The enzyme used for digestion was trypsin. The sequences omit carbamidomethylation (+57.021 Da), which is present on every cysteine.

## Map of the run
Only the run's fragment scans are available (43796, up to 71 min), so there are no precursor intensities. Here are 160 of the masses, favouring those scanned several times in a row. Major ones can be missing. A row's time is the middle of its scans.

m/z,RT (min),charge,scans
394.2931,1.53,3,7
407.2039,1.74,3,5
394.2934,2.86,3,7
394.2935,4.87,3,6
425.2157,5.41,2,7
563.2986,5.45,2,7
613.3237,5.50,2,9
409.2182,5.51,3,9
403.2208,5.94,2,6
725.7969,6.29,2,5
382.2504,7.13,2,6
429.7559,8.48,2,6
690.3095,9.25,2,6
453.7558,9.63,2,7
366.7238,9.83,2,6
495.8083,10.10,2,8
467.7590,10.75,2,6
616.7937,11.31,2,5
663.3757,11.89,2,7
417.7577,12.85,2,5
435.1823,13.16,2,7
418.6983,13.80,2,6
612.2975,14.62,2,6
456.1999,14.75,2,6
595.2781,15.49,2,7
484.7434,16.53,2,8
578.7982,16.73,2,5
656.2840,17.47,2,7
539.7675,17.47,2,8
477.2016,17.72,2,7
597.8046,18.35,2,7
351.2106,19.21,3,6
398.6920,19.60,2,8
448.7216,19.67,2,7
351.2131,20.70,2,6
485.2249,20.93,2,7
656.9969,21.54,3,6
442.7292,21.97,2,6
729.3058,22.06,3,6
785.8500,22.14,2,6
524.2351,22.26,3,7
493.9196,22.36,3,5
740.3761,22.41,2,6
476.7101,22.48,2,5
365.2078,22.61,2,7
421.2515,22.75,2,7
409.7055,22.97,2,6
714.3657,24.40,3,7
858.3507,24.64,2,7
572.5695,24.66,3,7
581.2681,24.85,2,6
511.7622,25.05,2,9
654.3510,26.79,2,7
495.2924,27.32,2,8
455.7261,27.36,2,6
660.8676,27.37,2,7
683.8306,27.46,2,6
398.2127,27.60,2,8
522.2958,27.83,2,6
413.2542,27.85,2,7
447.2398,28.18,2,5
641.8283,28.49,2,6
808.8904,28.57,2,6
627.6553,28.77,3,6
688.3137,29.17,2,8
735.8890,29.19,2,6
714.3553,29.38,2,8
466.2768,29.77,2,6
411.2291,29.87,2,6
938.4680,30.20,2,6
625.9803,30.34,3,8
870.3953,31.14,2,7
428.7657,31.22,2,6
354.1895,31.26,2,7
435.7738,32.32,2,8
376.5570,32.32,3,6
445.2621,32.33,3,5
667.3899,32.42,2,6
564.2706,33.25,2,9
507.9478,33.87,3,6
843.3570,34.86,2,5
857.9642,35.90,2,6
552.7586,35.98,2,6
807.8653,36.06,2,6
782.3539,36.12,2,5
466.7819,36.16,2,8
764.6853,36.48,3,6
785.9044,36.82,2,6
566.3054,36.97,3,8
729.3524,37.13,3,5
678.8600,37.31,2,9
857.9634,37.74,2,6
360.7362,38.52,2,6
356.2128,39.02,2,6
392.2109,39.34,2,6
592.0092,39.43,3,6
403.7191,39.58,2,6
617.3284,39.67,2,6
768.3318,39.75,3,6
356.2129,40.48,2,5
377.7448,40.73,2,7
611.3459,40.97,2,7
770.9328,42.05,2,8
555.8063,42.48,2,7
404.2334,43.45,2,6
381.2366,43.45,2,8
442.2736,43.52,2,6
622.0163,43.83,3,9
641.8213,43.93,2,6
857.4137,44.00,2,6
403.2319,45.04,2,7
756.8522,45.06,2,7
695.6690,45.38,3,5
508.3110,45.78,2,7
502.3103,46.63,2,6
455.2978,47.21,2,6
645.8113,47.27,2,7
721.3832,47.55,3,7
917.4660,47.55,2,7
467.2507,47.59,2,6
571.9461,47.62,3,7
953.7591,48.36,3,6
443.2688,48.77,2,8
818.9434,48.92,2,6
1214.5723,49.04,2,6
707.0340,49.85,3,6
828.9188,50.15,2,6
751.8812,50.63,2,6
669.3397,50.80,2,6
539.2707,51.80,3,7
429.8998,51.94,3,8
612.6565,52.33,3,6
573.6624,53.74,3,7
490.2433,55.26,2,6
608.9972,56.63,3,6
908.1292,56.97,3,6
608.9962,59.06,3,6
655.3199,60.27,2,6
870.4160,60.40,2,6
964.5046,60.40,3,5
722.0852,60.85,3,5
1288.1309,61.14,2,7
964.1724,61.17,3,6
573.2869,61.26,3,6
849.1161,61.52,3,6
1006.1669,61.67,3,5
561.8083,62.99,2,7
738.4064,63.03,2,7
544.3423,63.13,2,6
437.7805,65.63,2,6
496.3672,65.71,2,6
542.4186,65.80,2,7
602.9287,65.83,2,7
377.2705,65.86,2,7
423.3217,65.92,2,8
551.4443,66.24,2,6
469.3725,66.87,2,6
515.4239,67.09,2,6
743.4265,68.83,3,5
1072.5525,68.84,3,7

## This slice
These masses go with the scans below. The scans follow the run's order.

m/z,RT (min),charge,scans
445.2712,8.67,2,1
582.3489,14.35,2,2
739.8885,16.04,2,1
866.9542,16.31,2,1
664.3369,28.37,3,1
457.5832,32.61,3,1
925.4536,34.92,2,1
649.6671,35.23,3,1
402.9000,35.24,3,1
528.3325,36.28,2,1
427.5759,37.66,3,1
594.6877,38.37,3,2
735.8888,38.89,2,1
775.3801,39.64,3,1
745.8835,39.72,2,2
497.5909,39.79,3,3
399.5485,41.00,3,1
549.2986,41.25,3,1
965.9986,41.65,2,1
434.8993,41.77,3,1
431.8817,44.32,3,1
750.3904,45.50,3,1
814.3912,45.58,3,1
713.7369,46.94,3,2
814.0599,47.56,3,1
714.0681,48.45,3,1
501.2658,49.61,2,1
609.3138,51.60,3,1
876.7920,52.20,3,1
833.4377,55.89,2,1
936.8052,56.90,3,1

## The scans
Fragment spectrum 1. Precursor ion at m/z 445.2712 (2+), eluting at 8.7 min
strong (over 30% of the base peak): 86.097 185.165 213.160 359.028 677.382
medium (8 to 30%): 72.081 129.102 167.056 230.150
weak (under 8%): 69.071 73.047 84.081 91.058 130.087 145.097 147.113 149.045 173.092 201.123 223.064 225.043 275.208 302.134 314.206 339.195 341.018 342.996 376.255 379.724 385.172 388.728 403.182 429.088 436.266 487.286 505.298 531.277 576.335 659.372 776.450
Peptide matches:
  IVTAETKK	0.99
Ions assigned: imm. V at 72.081 | imm. K-17 at 84.081 | imm. L/I at 86.097 | y1-18 at 129.102 | y1-17 at 130.087 | TA-28 internal at 145.097 | y1 at 147.113 | TA internal at 173.092 | a2 at 185.165 | VT internal at 201.123 | b2 at 213.160 | TK internal at 230.150 | y2 at 275.208 | TAE internal at 302.134 | b3 at 314.206 | y6^2 at 339.195 | y3 at 376.255 | y7-18^2 at 379.724 | y7^2 at 388.728 | TAET internal at 403.182 | precursor-18^2 at 436.266 | y4-18 at 487.286 | y4 at 505.298 | y5 at 576.335 | y6-18 at 659.372 | y6 at 677.382 | y7 at 776.450

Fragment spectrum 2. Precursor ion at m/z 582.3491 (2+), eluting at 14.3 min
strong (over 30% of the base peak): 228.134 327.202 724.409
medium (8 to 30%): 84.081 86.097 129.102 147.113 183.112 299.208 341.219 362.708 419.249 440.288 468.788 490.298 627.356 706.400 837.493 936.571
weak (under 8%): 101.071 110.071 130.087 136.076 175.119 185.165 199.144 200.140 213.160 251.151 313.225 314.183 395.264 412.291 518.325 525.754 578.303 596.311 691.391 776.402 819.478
Peptide matches:
  GAVVLPHGTGKK	0.99
Ions assigned: imm. K-17 at 84.081 | imm. L/I at 86.097 | a2 at 101.071 | imm. H at 110.071 | y1-18 at 129.102 | y1-17 at 130.087 | y1 at 147.113 | VL-28 internal at 185.165 | VV internal at 199.144 | a3 at 200.140 | VL internal at 213.160 | b3 at 228.134 | a4 at 299.208 | y6^2 at 314.183 | b4 at 327.202 | y7^2 at 362.708 | a5 at 412.291 | y8^2 at 419.249 | b5 at 440.288 | y9^2 at 468.788 | y5 at 490.298 | PHGTGK internal at 578.303 | y6 at 627.356 | y7-18 at 706.400 | y7 at 724.409 | y8-18 at 819.478 | y8 at 837.493

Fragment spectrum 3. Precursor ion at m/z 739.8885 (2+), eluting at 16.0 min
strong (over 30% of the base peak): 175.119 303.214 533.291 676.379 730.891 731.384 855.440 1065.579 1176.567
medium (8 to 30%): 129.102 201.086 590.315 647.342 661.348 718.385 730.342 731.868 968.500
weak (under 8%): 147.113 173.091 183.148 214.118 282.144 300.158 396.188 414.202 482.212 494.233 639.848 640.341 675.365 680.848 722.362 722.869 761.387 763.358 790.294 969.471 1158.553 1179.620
Peptide matches:
  EAVNPIHAGTADKR	0.99
Ions assigned: a2 at 173.091 | y1 at 175.119 | b2 at 201.086 | VN internal at 214.118 | b3-18 at 282.144 | b3 at 300.158 | y2 at 303.214 | b4-18 at 396.188 | b4 at 414.202 | y10^2 at 533.291 | y5 at 590.315 | y12^2 at 639.848 | y6 at 647.342 | y13^2 at 675.365 | y7 at 718.385 | precursor-18^2 at 730.891 | precursor-17^2 at 731.384 | b7 at 761.387 | y8 at 855.440 | y10 at 1065.579 | b12-18 at 1158.553 | b12 at 1176.567 | y11 at 1179.620

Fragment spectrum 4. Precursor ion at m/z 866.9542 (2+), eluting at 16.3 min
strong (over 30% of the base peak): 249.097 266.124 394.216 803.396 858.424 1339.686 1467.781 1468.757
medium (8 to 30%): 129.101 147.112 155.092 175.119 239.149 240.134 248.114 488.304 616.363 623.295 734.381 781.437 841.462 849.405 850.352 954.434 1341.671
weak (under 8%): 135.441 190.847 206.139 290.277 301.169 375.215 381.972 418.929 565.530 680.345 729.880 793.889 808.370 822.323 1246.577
Peptide matches:
  HQKPSAENPQGAIVEK	0.85
Ions assigned: y1-18 at 129.101 | y1 at 147.112 | b2-18 at 248.114 | b2-17 at 249.097 | b2 at 266.124 | y3 at 375.215 | b3 at 394.216 | y4 at 488.304 | y6 at 616.363 | b12^2 at 623.295 | y14^2 at 734.381 | b15^2 at 793.889 | y8 at 841.462 | precursor-17^2 at 858.424 | y13 at 1339.686 | b13-17 at 1341.671 | y14 at 1467.781

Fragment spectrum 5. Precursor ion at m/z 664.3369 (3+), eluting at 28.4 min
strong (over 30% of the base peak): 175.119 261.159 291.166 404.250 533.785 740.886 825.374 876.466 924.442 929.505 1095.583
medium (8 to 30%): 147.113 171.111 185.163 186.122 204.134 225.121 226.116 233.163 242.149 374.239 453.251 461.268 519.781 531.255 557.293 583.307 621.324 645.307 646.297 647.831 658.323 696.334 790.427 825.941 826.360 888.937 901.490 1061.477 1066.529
Peptide matches:
  ERGITISTAHVEYQTER via the M+1 peak	0.90
Ions assigned: y1 at 175.119 | y8^2 at 531.255 | b10^2 at 533.785 | precursor-17^3 at 658.323 | y5 at 696.334 | y6 at 825.374 | y7 at 924.442 | b9 at 929.505

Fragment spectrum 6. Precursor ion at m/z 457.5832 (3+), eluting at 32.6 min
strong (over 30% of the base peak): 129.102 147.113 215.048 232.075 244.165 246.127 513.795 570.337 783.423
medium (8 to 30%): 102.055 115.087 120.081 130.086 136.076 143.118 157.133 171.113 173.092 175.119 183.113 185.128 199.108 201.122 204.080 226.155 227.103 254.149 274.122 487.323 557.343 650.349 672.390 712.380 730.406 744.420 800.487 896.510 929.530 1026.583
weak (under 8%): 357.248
Peptide matches:
  ACLPEKDSLLPK	0.99
Ions assigned: imm. E at 102.055 | y1-18 at 129.102 | y1-17 at 130.086 | y1 at 147.113 | SL-18 internal at 183.113 | PE-28 internal at 199.108 | SL internal at 201.122 | a2 at 204.080 | y2-18 at 226.155 | PE internal at 227.103 | b2 at 232.075 | y2 at 244.165 | CL-28 internal at 246.127 | CL internal at 274.122 | y3 at 357.248 | y9^2 at 513.795 | y10^2 at 570.337 | y11^2 at 650.349 | y6 at 672.390 | y7 at 800.487 | y8 at 929.530 | y9 at 1026.583

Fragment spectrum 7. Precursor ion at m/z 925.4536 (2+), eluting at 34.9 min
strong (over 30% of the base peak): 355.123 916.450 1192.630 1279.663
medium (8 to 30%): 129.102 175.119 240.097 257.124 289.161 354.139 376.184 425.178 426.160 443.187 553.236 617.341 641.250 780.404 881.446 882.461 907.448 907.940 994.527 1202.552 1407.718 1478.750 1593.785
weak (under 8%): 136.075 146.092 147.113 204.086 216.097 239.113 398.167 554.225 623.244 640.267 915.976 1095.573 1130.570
Peptide matches:
  QQDAQSPTLTYNTINR	0.99
Ions assigned: imm. Y at 136.075 | y1 at 175.119 | QS internal at 216.097 | b2-18 at 239.113 | b2-17 at 240.097 | b2 at 257.124 | y2 at 289.161 | b3-18 at 354.139 | b3-17 at 355.123 | b4-18 at 425.178 | b4-17 at 426.160 | b4 at 443.187 | b5-18 at 553.236 | b5-17 at 554.225 | y5 at 617.341 | b6-18 at 640.267 | b6-17 at 641.250 | y6 at 780.404 | y7 at 881.446 | precursor-18^2 at 916.450 | y8 at 994.527 | y9 at 1095.573 | y10 at 1192.630 | y11 at 1279.663 | y12 at 1407.718 | y13 at 1478.750 | y14 at 1593.785

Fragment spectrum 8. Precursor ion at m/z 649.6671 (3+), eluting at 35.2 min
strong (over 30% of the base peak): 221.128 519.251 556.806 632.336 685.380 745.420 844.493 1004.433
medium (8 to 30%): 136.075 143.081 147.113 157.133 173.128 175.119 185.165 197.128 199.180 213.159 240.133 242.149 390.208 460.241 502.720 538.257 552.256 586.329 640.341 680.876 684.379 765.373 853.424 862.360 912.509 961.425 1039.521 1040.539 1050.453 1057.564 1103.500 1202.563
Peptide matches:
  AAVAEM[Oxidation]KDGDVVLLENTR	0.99
Ions assigned: b2 at 143.081 | y1 at 175.119 | VL-28 internal at 185.165 | VL internal at 213.159 | b3 at 242.149 | y3 at 390.208 | b10^2 at 502.720 | y4 at 519.251 | b11^2 at 552.256 | y5 at 632.336 | y6 at 745.420 | y7 at 844.493 | y15^2 at 853.424 | b10 at 1004.433 | b11 at 1103.500 | b12 at 1202.563

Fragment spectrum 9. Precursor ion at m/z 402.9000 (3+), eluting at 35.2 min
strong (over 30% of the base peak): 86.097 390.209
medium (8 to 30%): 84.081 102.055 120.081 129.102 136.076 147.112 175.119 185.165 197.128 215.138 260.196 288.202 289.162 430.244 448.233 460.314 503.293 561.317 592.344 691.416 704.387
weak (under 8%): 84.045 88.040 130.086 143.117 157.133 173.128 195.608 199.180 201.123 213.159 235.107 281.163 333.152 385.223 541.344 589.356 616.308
Peptide matches:
  YKGILEITGGR	0.75
Ions assigned: imm. E-18 at 84.045 | imm. K-17 at 84.081 | imm. L/I at 86.097 | imm. E at 102.055 | imm. Y at 136.076 | y1 at 175.119 | y4^2 at 195.608 | y3 at 289.162 | y4 at 390.209 | y5 at 503.293

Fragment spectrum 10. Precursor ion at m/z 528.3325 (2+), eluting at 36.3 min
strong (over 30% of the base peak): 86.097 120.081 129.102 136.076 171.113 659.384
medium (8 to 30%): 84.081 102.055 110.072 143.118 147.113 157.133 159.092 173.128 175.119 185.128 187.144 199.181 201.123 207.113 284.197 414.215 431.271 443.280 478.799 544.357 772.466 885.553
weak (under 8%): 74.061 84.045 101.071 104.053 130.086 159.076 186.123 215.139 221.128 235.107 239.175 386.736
Peptide matches:
  VALLDLGAKR	0.99
Ions assigned: imm. K-17 at 84.081 | imm. L/I at 86.097 | a2 at 143.118 | AL-28 internal at 157.133 | b2 at 171.113 | y1 at 175.119 | AL internal at 185.128 | b3 at 284.197 | y7^2 at 386.736 | y4 at 431.271 | y8^2 at 443.280 | y9^2 at 478.799 | y5 at 544.357 | y6 at 659.384 | y7 at 772.466 | y8 at 885.553

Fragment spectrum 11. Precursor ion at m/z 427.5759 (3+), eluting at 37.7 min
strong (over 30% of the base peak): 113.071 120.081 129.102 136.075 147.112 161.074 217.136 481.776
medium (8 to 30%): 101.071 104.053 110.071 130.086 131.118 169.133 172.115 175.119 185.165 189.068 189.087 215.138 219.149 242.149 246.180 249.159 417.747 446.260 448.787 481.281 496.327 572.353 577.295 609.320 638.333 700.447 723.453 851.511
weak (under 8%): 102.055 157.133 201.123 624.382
Peptide matches:
  GMIQQVQHLVK	0.99
Ions assigned: imm. Q at 101.071 | imm. M at 104.053 | imm. H at 110.071 | y1-18 at 129.102 | y1-17 at 130.086 | y1 at 147.112 | a2 at 161.074 | b2 at 189.068 | y2 at 246.180 | y7-17^2 at 417.747 | y8-17^2 at 481.776 | y4 at 496.327 | y5 at 624.382 | y6 at 723.453 | y7 at 851.511

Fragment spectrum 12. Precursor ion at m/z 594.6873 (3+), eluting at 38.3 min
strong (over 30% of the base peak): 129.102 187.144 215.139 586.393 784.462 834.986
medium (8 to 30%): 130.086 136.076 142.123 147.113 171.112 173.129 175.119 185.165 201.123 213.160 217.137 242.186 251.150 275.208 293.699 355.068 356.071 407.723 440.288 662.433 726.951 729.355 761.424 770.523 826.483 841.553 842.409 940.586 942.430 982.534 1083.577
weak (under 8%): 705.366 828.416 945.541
Peptide matches:
  ITDENRLVAALPTIKK	0.99
Ions assigned: y1-18 at 129.102 | y1-17 at 130.086 | y1 at 147.113 | VA internal at 171.112 | LV-28 internal at 185.165 | a2 at 187.144 | LV internal at 213.160 | b2 at 215.139 | IK internal at 242.186 | y2 at 275.208 | y5^2 at 293.699 | PTIK internal at 440.288 | y5 at 586.393 | y12^2 at 662.433 | y13^2 at 726.951 | b6 at 729.355 | y7 at 770.523 | y14^2 at 784.462 | y15-17^2 at 826.483 | y15^2 at 834.986 | y8 at 841.553 | b10 at 1083.577

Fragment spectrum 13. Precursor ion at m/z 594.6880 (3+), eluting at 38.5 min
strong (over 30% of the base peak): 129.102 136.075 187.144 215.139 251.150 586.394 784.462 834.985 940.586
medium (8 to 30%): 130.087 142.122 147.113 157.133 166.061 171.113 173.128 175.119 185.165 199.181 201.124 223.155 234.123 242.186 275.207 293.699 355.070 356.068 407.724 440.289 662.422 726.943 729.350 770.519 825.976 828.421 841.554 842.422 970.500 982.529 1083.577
The same precursor as scan 12 and at about the same time. The peaks in common include that scan's y5, y5^2, y7, y8, y12^2, y13^2, y14^2 and y15^2.
Peptide matches:
  ITDENRLVAALPTIKK	0.99
Ions assigned: y1-18 at 129.102 | y1-17 at 130.087 | y1 at 147.113 | VA internal at 171.113 | a2 at 187.144 | b2 at 215.139 | IK internal at 242.186 | y2 at 275.207 | y5^2 at 293.699 | PTIK internal at 440.289 | y5 at 586.394 | y12^2 at 662.422 | y13^2 at 726.943 | b6 at 729.350 | y7 at 770.519 | y14^2 at 784.462 | y15-18^2 at 825.976 | y15^2 at 834.985 | y8 at 841.554 | b10 at 1083.577

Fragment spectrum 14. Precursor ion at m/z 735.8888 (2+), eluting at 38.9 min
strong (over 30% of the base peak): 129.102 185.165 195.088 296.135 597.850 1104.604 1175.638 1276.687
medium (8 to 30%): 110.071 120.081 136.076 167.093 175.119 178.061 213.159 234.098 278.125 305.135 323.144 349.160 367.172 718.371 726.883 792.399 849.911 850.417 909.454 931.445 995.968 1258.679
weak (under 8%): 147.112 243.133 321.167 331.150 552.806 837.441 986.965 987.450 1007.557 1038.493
Peptide matches:
  GHTAPGLYSVLAER	0.90
Ions assigned: imm. H at 110.071 | imm. Y at 136.076 | a2 at 167.093 | y1 at 175.119 | VL-28 internal at 185.165 | b2 at 195.088 | VL internal at 213.159 | b3-18 at 278.125 | b3 at 296.135 | b4-18 at 349.160 | b4 at 367.172 | y10^2 at 552.806 | precursor-18^2 at 726.883 | y7 at 837.441 | y9 at 1007.557 | y10 at 1104.604 | y11 at 1175.638 | y12-18 at 1258.679 | y12 at 1276.687

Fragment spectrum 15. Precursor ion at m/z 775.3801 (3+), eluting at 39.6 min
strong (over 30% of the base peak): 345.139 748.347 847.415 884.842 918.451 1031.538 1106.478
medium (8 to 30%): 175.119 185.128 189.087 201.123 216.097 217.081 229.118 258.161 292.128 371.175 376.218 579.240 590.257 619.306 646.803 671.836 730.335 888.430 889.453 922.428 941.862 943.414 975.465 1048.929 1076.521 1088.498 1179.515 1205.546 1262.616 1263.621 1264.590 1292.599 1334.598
Peptide matches:
  SEYQAGKGTPCLIAVEQDATGK via the M+1 peak	0.90
Ions assigned: IA internal at 185.128 | a2 at 189.087 | VE-28 internal at 201.123 | b2 at 217.081 | VE internal at 229.118 | YQ internal at 292.128 | DATG internal at 345.139 | PCL internal at 371.175 | y4 at 376.218 | b5 at 579.240 | b11^2 at 590.257 | y6 at 619.306 | b12^2 at 646.803 | y7-18 at 730.335 | y7 at 748.347 | y8 at 847.415 | y9 at 918.451 | b9 at 922.428 | y10 at 1031.538 | b11 at 1179.515 | b12 at 1292.599

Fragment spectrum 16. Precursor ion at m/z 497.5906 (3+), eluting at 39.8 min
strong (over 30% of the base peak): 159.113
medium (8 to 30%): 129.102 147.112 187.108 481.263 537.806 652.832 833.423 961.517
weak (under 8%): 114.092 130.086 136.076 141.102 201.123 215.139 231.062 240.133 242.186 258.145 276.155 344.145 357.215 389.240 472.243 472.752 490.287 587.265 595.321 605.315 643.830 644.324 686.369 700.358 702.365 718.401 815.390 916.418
Peptide matches:
  SVDDIKDLDTLEK	0.99
Ions assigned: y1-18 at 129.102 | y1-17 at 130.086 | y1 at 147.112 | a2 at 159.113 | b2 at 187.108 | TL internal at 215.139 | DD internal at 231.062 | IK internal at 242.186 | y2-18 at 258.145 | y2 at 276.155 | DDI internal at 344.145 | DIK internal at 357.215 | y3 at 389.240 | DDIK internal at 472.243 | y8-17^2 at 472.752 | y8^2 at 481.263 | y4 at 490.287 | y9^2 at 537.806 | y10^2 at 595.321 | y5 at 605.315 | y11-18^2 at 643.830 | y11-17^2 at 644.324 | y11^2 at 652.832 | y12^2 at 702.365 | y6 at 718.401 | y7 at 833.423 | y8 at 961.517

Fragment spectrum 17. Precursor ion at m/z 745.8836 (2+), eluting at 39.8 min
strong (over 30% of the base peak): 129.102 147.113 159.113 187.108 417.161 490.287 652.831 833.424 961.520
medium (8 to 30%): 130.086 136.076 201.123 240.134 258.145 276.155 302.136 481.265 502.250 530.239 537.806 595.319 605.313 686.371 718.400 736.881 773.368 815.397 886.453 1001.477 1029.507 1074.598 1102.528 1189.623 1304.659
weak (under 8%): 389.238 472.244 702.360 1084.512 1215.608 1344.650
Same neutral mass as scan 16, in a different charge state and at about the same time. The peaks in common include that scan's y6, y7, y8, y8^2, y9^2, y10^2, y11^2 and y12^2.
Peptide matches:
  SVDDIKDLDTLEK	0.99
Ions assigned: y1-18 at 129.102 | y1-17 at 130.086 | y1 at 147.113 | a2 at 159.113 | b2 at 187.108 | y2-18 at 258.145 | y2 at 276.155 | b3 at 302.136 | y3 at 389.238 | b4 at 417.161 | y8^2 at 481.265 | y4 at 490.287 | y9^2 at 537.806 | y10^2 at 595.319 | y5 at 605.313 | y11^2 at 652.831 | y12^2 at 702.360 | y6 at 718.400 | precursor-18^2 at 736.881 | b7 at 773.368 | y7 at 833.424 | b8 at 886.453 | y8 at 961.520 | b9 at 1001.477 | y9 at 1074.598 | b10-18 at 1084.512 | b10 at 1102.528 | y10 at 1189.623 | b11 at 1215.608 | y11 at 1304.659 | b12 at 1344.650

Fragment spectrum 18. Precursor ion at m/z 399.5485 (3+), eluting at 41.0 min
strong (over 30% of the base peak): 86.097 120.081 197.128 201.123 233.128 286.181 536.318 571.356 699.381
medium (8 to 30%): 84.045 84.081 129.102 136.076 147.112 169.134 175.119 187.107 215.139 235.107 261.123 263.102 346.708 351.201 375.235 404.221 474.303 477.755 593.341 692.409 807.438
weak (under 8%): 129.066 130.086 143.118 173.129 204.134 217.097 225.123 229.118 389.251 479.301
Peptide matches:
  ELFDVNKFGK	0.99
Ions assigned: imm. E-18 at 84.045 | imm. K-17 at 84.081 | imm. L/I at 86.097 | imm. F at 120.081 | y1-18 at 129.102 | y1-17 at 130.086 | y1 at 147.112 | y2-17 at 187.107 | y2 at 204.134 | a2 at 215.139 | b2-18 at 225.123 | y6^2 at 346.708 | y3 at 351.201 | y7^2 at 404.221 | y8^2 at 477.755 | y4 at 479.301 | y5 at 593.341 | y6 at 692.409 | y7 at 807.438

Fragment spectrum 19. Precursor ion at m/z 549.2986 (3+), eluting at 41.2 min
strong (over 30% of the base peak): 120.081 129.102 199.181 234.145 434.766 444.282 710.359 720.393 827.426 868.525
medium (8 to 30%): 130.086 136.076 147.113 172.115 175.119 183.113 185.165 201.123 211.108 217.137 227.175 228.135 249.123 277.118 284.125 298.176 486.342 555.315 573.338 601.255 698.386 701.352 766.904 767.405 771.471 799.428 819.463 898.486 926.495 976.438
Peptide matches:
  LIERDAEVFEPLSK	0.99
Ions assigned: imm. F at 120.081 | y1-18 at 129.102 | y1-17 at 130.086 | y1 at 147.113 | LS-18 internal at 183.113 | a2 at 199.181 | LS internal at 201.123 | b2 at 227.175 | y2 at 234.145 | FE-28 internal at 249.123 | FE internal at 277.118 | PLS internal at 298.176 | y4 at 444.282 | y5-18 at 555.315 | b6 at 698.386 | y12-18^2 at 701.352 | y12^2 at 710.359 | y6 at 720.393 | y13^2 at 766.904 | y13^2 M+1 at 767.405 | a7 at 799.428 | y7 at 819.463 | b7 at 827.426 | b8 at 926.495

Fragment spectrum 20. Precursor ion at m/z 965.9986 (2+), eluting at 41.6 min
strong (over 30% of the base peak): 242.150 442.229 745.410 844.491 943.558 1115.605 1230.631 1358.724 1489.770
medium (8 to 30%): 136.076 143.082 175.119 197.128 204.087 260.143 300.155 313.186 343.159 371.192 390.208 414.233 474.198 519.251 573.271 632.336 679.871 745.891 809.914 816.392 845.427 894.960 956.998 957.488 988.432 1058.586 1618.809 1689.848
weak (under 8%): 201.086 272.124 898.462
Relative to scan 8, the neutral mass is about 16.00 Da lighter. Shared peaks include scan 8's b2, b3, y1, y3, y4, y5 and y7. Shifted by that mass, divided by the ion's charge: that scan's b10 to 988.432, y15^2 to 845.427.
Peptide matches:
  AAVAEMKDGDVVLLENTR	0.99
Ions assigned: b2 at 143.082 | y1 at 175.119 | AE internal at 201.086 | b3 at 242.150 | MK internal at 260.143 | GDV internal at 272.124 | VAE internal at 300.155 | b4 at 313.186 | AVAE internal at 371.192 | y3 at 390.208 | a5 at 414.233 | b5 at 442.229 | y4 at 519.251 | b6 at 573.271 | y5 at 632.336 | y12^2 at 679.871 | y14^2 at 809.914 | b8 at 816.392 | y7 at 844.491 | y15^2 at 845.427 | y16^2 at 894.960 | y8 at 943.558 | precursor-18^2 at 956.998 | precursor-17^2 at 957.488 | b10 at 988.432 | y9 at 1058.586 | y10 at 1115.605 | y11 at 1230.631 | y12 at 1358.724 | y13 at 1489.770 | y14 at 1618.809 | y15 at 1689.848

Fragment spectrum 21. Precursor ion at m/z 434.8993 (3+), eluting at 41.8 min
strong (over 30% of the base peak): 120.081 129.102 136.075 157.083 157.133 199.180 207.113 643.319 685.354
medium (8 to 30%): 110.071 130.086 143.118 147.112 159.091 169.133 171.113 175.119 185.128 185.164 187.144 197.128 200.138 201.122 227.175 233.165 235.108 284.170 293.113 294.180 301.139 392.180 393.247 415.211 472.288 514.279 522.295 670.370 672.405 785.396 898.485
Peptide matches:
  AYGLIDGVVMHK	0.99
Ions assigned: imm. H at 110.071 | y1-18 at 129.102 | y1-17 at 130.086 | imm. Y at 136.075 | y1 at 147.112 | a2 at 207.113 | b2 at 235.108 | y2 at 284.170 | y3 at 415.211 | y4 at 514.279 | y6 at 670.370 | y7 at 785.396 | y8 at 898.485

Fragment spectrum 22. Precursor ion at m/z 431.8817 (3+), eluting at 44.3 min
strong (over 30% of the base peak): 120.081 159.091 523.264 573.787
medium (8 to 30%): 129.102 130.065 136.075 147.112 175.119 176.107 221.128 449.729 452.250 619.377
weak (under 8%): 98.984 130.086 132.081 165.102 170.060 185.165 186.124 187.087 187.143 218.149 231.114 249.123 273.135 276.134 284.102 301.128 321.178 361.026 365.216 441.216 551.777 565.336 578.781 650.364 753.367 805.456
Peptide matches:
  FTFQEYFRR	0.90
Ions assigned: imm. F at 120.081 | imm. Y at 136.075 | y1 at 175.119 | a2 at 221.128 | b2-18 at 231.114 | b2 at 249.123 | FQ internal at 276.134 | y4^2 at 321.178 | y6-17^2 at 441.216 | y6^2 at 449.729 | y7^2 at 523.264 | y8^2 at 573.787 | y5-17 at 753.367

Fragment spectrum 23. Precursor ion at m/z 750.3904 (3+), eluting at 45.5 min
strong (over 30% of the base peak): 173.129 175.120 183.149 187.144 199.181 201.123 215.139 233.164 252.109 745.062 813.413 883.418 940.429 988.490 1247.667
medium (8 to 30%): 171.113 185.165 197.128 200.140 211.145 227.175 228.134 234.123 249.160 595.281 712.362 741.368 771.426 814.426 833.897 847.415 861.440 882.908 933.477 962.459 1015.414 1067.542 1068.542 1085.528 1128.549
Peptide matches:
  IPIDLHTHYTSGVASMTYLK via the M+2 peak	0.50
Ions assigned: a2 at 183.149 | b2 at 211.145 | y7 at 813.413 | y17^2 at 962.459 | y19^2 at 1067.542

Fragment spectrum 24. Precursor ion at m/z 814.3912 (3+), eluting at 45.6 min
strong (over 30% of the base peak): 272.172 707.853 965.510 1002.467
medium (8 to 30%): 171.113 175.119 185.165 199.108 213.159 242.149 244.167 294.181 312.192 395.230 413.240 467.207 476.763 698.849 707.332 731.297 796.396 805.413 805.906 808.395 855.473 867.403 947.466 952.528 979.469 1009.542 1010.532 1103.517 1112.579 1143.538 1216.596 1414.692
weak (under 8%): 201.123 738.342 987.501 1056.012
Peptide matches:
  TPMHISEM[Oxidation]EQKFPEAFVQFK via the M+1 peak	0.90
Ions assigned: a2 at 171.113 | b2 at 199.108 | y2 at 294.181 | b4 at 467.207 | b12^2 at 738.342 | y8 at 965.510 | y17^2 at 1056.012 | y9 at 1112.579

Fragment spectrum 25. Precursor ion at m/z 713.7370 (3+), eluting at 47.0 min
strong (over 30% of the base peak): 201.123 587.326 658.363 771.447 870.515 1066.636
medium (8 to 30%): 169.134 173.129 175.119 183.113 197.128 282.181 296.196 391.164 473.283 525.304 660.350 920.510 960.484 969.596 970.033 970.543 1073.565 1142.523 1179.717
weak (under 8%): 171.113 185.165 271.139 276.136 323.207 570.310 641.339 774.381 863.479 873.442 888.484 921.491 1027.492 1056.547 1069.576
Peptide matches:
  VTVNGVDM[Oxidation]KLPVVLANGQIR	0.99
Ions assigned: PV-28 internal at 169.134 | a2 at 173.129 | y1 at 175.119 | b2-18 at 183.113 | PV internal at 197.128 | b2 at 201.123 | VNG internal at 271.139 | M[Oxidation]K internal at 276.136 | b3-18 at 282.181 | PVV internal at 296.196 | DM[Oxidation]K internal at 391.164 | y4 at 473.283 | y10-17^2 at 525.304 | y5 at 587.326 | y6-17 at 641.339 | y6 at 658.363 | y7 at 771.447 | y16^2 at 863.479 | y8 at 870.515 | y17^2 at 920.510 | b9 at 960.484 | b10-17 at 1056.547 | y10 at 1066.636 | b10 at 1073.565 | y11 at 1179.717

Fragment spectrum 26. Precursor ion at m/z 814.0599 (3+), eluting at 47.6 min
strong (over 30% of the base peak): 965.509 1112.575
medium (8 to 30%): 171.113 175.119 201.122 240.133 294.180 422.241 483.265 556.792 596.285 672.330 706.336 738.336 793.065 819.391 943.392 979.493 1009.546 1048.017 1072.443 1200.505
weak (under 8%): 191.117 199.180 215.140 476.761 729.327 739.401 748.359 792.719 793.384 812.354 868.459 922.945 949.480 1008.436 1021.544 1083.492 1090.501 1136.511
Peptide matches:
  TPM[Oxidation]HISEMEQKFPEAFVQFK	0.99
Ions assigned: a2 at 171.113 | IS internal at 201.122 | y2 at 294.180 | y3 at 422.241 | y8^2 at 483.265 | y9^2 at 556.792 | b5 at 596.285 | PEAFVQ internal at 672.330 | b12-18^2 at 729.327 | b12^2 at 738.336 | y6 at 739.401 | b7-64 at 748.359 | b7 at 812.354 | y7 at 868.459 | y15^2 at 922.945 | b8 at 943.392 | y8 at 965.509 | y16^2 at 979.493 | y17^2 at 1048.017 | b9 at 1072.443 | y9 at 1112.575 | b10 at 1200.505

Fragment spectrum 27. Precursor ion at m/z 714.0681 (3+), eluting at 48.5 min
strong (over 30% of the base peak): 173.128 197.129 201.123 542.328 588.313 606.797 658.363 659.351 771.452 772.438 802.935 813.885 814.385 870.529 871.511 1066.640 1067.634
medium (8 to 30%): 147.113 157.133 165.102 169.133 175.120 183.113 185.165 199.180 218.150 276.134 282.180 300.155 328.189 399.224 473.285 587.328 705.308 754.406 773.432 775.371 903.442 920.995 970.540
Against scan 25, this peptide measures about 0.99 Da heavier. Recurring here: scan 25's b2, y1, y4, y5, y6, y7, y8 and y10. Moved by the same mass, divided by the ion's charge: scan 25's y17^2 to 920.995.
Peptide matches:
  VTVN[Deamidated]GVDM[Oxidation]KLPVVLANGQIR	0.50
  VTVNGVDM[Oxidation]KLPVVLAN[Deamidated]GQIR	0.30
Ions assigned, assuming the first: a2 at 173.128 | y1 at 175.120 | b2-18 at 183.113 | b2 at 201.123 | b3-18 at 282.180 | y4 at 473.285 | y5 at 587.328 | y6 at 658.363 | y7 at 771.452 | y8 at 870.529 | y17^2 at 920.995 | y18^2 at 970.540 | y10 at 1066.640 | y10 M+1 at 1067.634

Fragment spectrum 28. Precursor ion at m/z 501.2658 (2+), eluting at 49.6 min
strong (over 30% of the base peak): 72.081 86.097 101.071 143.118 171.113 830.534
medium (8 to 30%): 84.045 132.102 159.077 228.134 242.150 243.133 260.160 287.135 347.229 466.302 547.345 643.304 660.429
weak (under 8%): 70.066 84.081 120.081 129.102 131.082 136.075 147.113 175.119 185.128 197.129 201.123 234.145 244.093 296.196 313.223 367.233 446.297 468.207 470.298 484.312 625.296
Peptide matches:
  SAQLGDAVQL	0.99
Ions assigned: imm. V at 72.081 | imm. Q-17 at 84.045 | imm. L/I at 86.097 | imm. Q at 101.071 | a2 at 131.082 | y1 at 132.102 | b2 at 159.077 | y2-18 at 242.150 | y2-17 at 243.133 | GDA internal at 244.093 | y2 at 260.160 | b3 at 287.135 | b7-18 at 625.296 | b7 at 643.304

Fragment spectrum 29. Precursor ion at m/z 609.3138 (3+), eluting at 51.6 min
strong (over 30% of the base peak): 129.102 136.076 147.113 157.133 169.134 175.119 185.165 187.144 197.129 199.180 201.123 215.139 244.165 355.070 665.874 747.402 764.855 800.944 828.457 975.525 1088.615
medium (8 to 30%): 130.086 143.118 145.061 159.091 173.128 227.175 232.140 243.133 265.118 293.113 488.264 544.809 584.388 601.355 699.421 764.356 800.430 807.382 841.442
Peptide matches:
  GSSTYELIFEDARIPK	0.99
Ions assigned: y1-18 at 129.102 | y1-17 at 130.086 | imm. Y at 136.076 | b2 at 145.061 | y1 at 147.113 | LI-28 internal at 199.180 | EL-28 internal at 215.139 | LI internal at 227.175 | EL internal at 243.133 | y2 at 244.165 | TY internal at 265.118 | YE internal at 293.113 | y8^2 at 488.264 | y9^2 at 544.809 | y5 at 584.388 | y10^2 at 601.355 | y11^2 at 665.874 | y6 at 699.421 | y12^2 at 747.402 | y7 at 828.457 | y14^2 at 841.442 | y8 at 975.525 | y9 at 1088.615

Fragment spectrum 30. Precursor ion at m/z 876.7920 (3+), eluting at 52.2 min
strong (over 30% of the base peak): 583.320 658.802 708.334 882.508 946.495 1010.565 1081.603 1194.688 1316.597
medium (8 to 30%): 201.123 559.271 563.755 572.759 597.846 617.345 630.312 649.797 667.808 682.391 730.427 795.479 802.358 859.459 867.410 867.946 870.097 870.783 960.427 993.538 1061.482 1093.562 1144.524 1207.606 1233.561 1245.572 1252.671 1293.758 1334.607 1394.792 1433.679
Peptide matches:
  KTDDVAGDGTTTATVLAQSLVHEGLK via the M+1 peak	0.99
Ions assigned: TV internal at 201.123 | b5 at 559.271 | b12-18^2 at 572.759 | y5 at 583.320 | y11^2 at 597.846 | b6 at 630.312 | b14-18^2 at 658.802 | b14^2 at 667.808 | y6 at 682.391 | b15-18^2 at 708.334 | y7 at 795.479 | b8 at 802.358 | precursor-17^3 at 870.783 | y8 at 882.508 | b10 at 960.427 | y9-17 at 993.538 | y9 at 1010.565 | b11 at 1061.482 | y10 at 1081.603 | b12-18 at 1144.524 | y11 at 1194.688 | b13 at 1233.561 | y12 at 1293.758 | b14-18 at 1316.597 | b14 at 1334.607 | y13 at 1394.792 | b15 at 1433.679

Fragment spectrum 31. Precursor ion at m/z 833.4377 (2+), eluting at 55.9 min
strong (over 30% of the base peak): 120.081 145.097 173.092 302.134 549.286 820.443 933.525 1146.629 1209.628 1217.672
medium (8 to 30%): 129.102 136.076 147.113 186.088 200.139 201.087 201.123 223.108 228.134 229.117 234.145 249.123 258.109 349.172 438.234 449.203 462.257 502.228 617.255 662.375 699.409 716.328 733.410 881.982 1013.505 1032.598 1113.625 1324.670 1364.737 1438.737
Peptide matches:
  TAEFANVLSALSIDSK	0.99
Ions assigned: imm. F at 120.081 | y1-18 at 129.102 | a2 at 145.097 | y1 at 147.113 | b2 at 173.092 | AN internal at 186.088 | AE internal at 201.087 | LS internal at 201.123 | ID internal at 229.117 | y2 at 234.145 | b3 at 302.134 | y3 at 349.172 | b4 at 449.203 | y4 at 462.257 | b5-18 at 502.228 | y5 at 549.286 | b6-17 at 617.255 | y6 at 662.375 | b7-17 at 716.328 | y7 at 733.410 | y8 at 820.443 | y9 at 933.525 | y10 at 1032.598 | y11 at 1146.629 | y12 at 1217.672 | y13 at 1364.737

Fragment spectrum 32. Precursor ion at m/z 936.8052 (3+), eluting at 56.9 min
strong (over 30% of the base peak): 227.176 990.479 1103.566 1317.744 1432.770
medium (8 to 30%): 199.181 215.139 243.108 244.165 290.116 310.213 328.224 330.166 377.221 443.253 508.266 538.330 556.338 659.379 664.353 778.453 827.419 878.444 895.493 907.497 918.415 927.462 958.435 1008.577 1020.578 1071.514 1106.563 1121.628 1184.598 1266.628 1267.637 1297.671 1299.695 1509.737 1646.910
Peptide matches:
  GMTPDQAKEILLN[Deamidated]QYLYYGVMMVK via the M+2 peak	0.60
  GMTPDQAKEILLNQYLYYGVMMVK via the M+3 peak	0.20
  GMTPDQAKEILLNQ[Deamidated]YLYYGVMMVK via the M+2 peak	0.10
Ions assigned, assuming the first: b3 at 290.116 | y3 at 377.221 | y4 at 508.266 | y6 at 664.353 | y7 at 827.419 | b9 at 958.435 | y8 at 990.479 | b10 at 1071.514 | y9 at 1103.566 | b11 at 1184.598 | y10 at 1266.628 | y10 M+1 at 1267.637 | b12 at 1297.671 | y12 at 1509.737

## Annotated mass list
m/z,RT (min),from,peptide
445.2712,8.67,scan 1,IVTAETKK
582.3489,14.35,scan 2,GAVVLPHGTGKK
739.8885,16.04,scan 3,EAVNPIHAGTADKR
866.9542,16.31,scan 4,HQKPSAENPQGAIVEK
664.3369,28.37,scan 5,ERGITISTAHVEYQTER via the M+1 peak
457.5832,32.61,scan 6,ACLPEKDSLLPK
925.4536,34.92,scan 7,QQDAQSPTLTYNTINR
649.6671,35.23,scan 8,AAVAEM[Oxidation]KDGDVVLLENTR
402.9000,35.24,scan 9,YKGILEITGGR (uncertain)
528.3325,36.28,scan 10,VALLDLGAKR
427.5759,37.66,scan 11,GMIQQVQHLVK
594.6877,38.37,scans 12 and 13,ITDENRLVAALPTIKK
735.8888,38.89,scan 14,GHTAPGLYSVLAER
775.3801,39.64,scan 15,SEYQAGKGTPCLIAVEQDATGK via the M+1 peak
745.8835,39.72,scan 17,SVDDIKDLDTLEK
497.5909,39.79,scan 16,SVDDIKDLDTLEK
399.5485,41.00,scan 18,ELFDVNKFGK
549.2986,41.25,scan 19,LIERDAEVFEPLSK
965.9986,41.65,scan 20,AAVAEMKDGDVVLLENTR
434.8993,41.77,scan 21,AYGLIDGVVMHK
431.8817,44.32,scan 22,FTFQEYFRR
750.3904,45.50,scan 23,IPIDLHTHYTSGVASMTYLK via the M+2 peak (uncertain)
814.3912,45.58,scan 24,TPMHISEM[Oxidation]EQKFPEAFVQFK via the M+1 peak
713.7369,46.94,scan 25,VTVNGVDM[Oxidation]KLPVVLANGQIR
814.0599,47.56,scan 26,TPM[Oxidation]HISEMEQKFPEAFVQFK
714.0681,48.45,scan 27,VTVN[Deamidated]GVDM[Oxidation]KLPVVLANGQIR (site uncertain)
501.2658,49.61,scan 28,SAQLGDAVQL
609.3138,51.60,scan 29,GSSTYELIFEDARIPK
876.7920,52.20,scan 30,KTDDVAGDGTTTATVLAQSLVHEGLK via the M+1 peak
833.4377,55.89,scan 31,TAEFANVLSALSIDSK
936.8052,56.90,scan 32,GMTPDQAKEILLN[Deamidated]QYLYYGVMMVK via the M+2 peak (uncertain)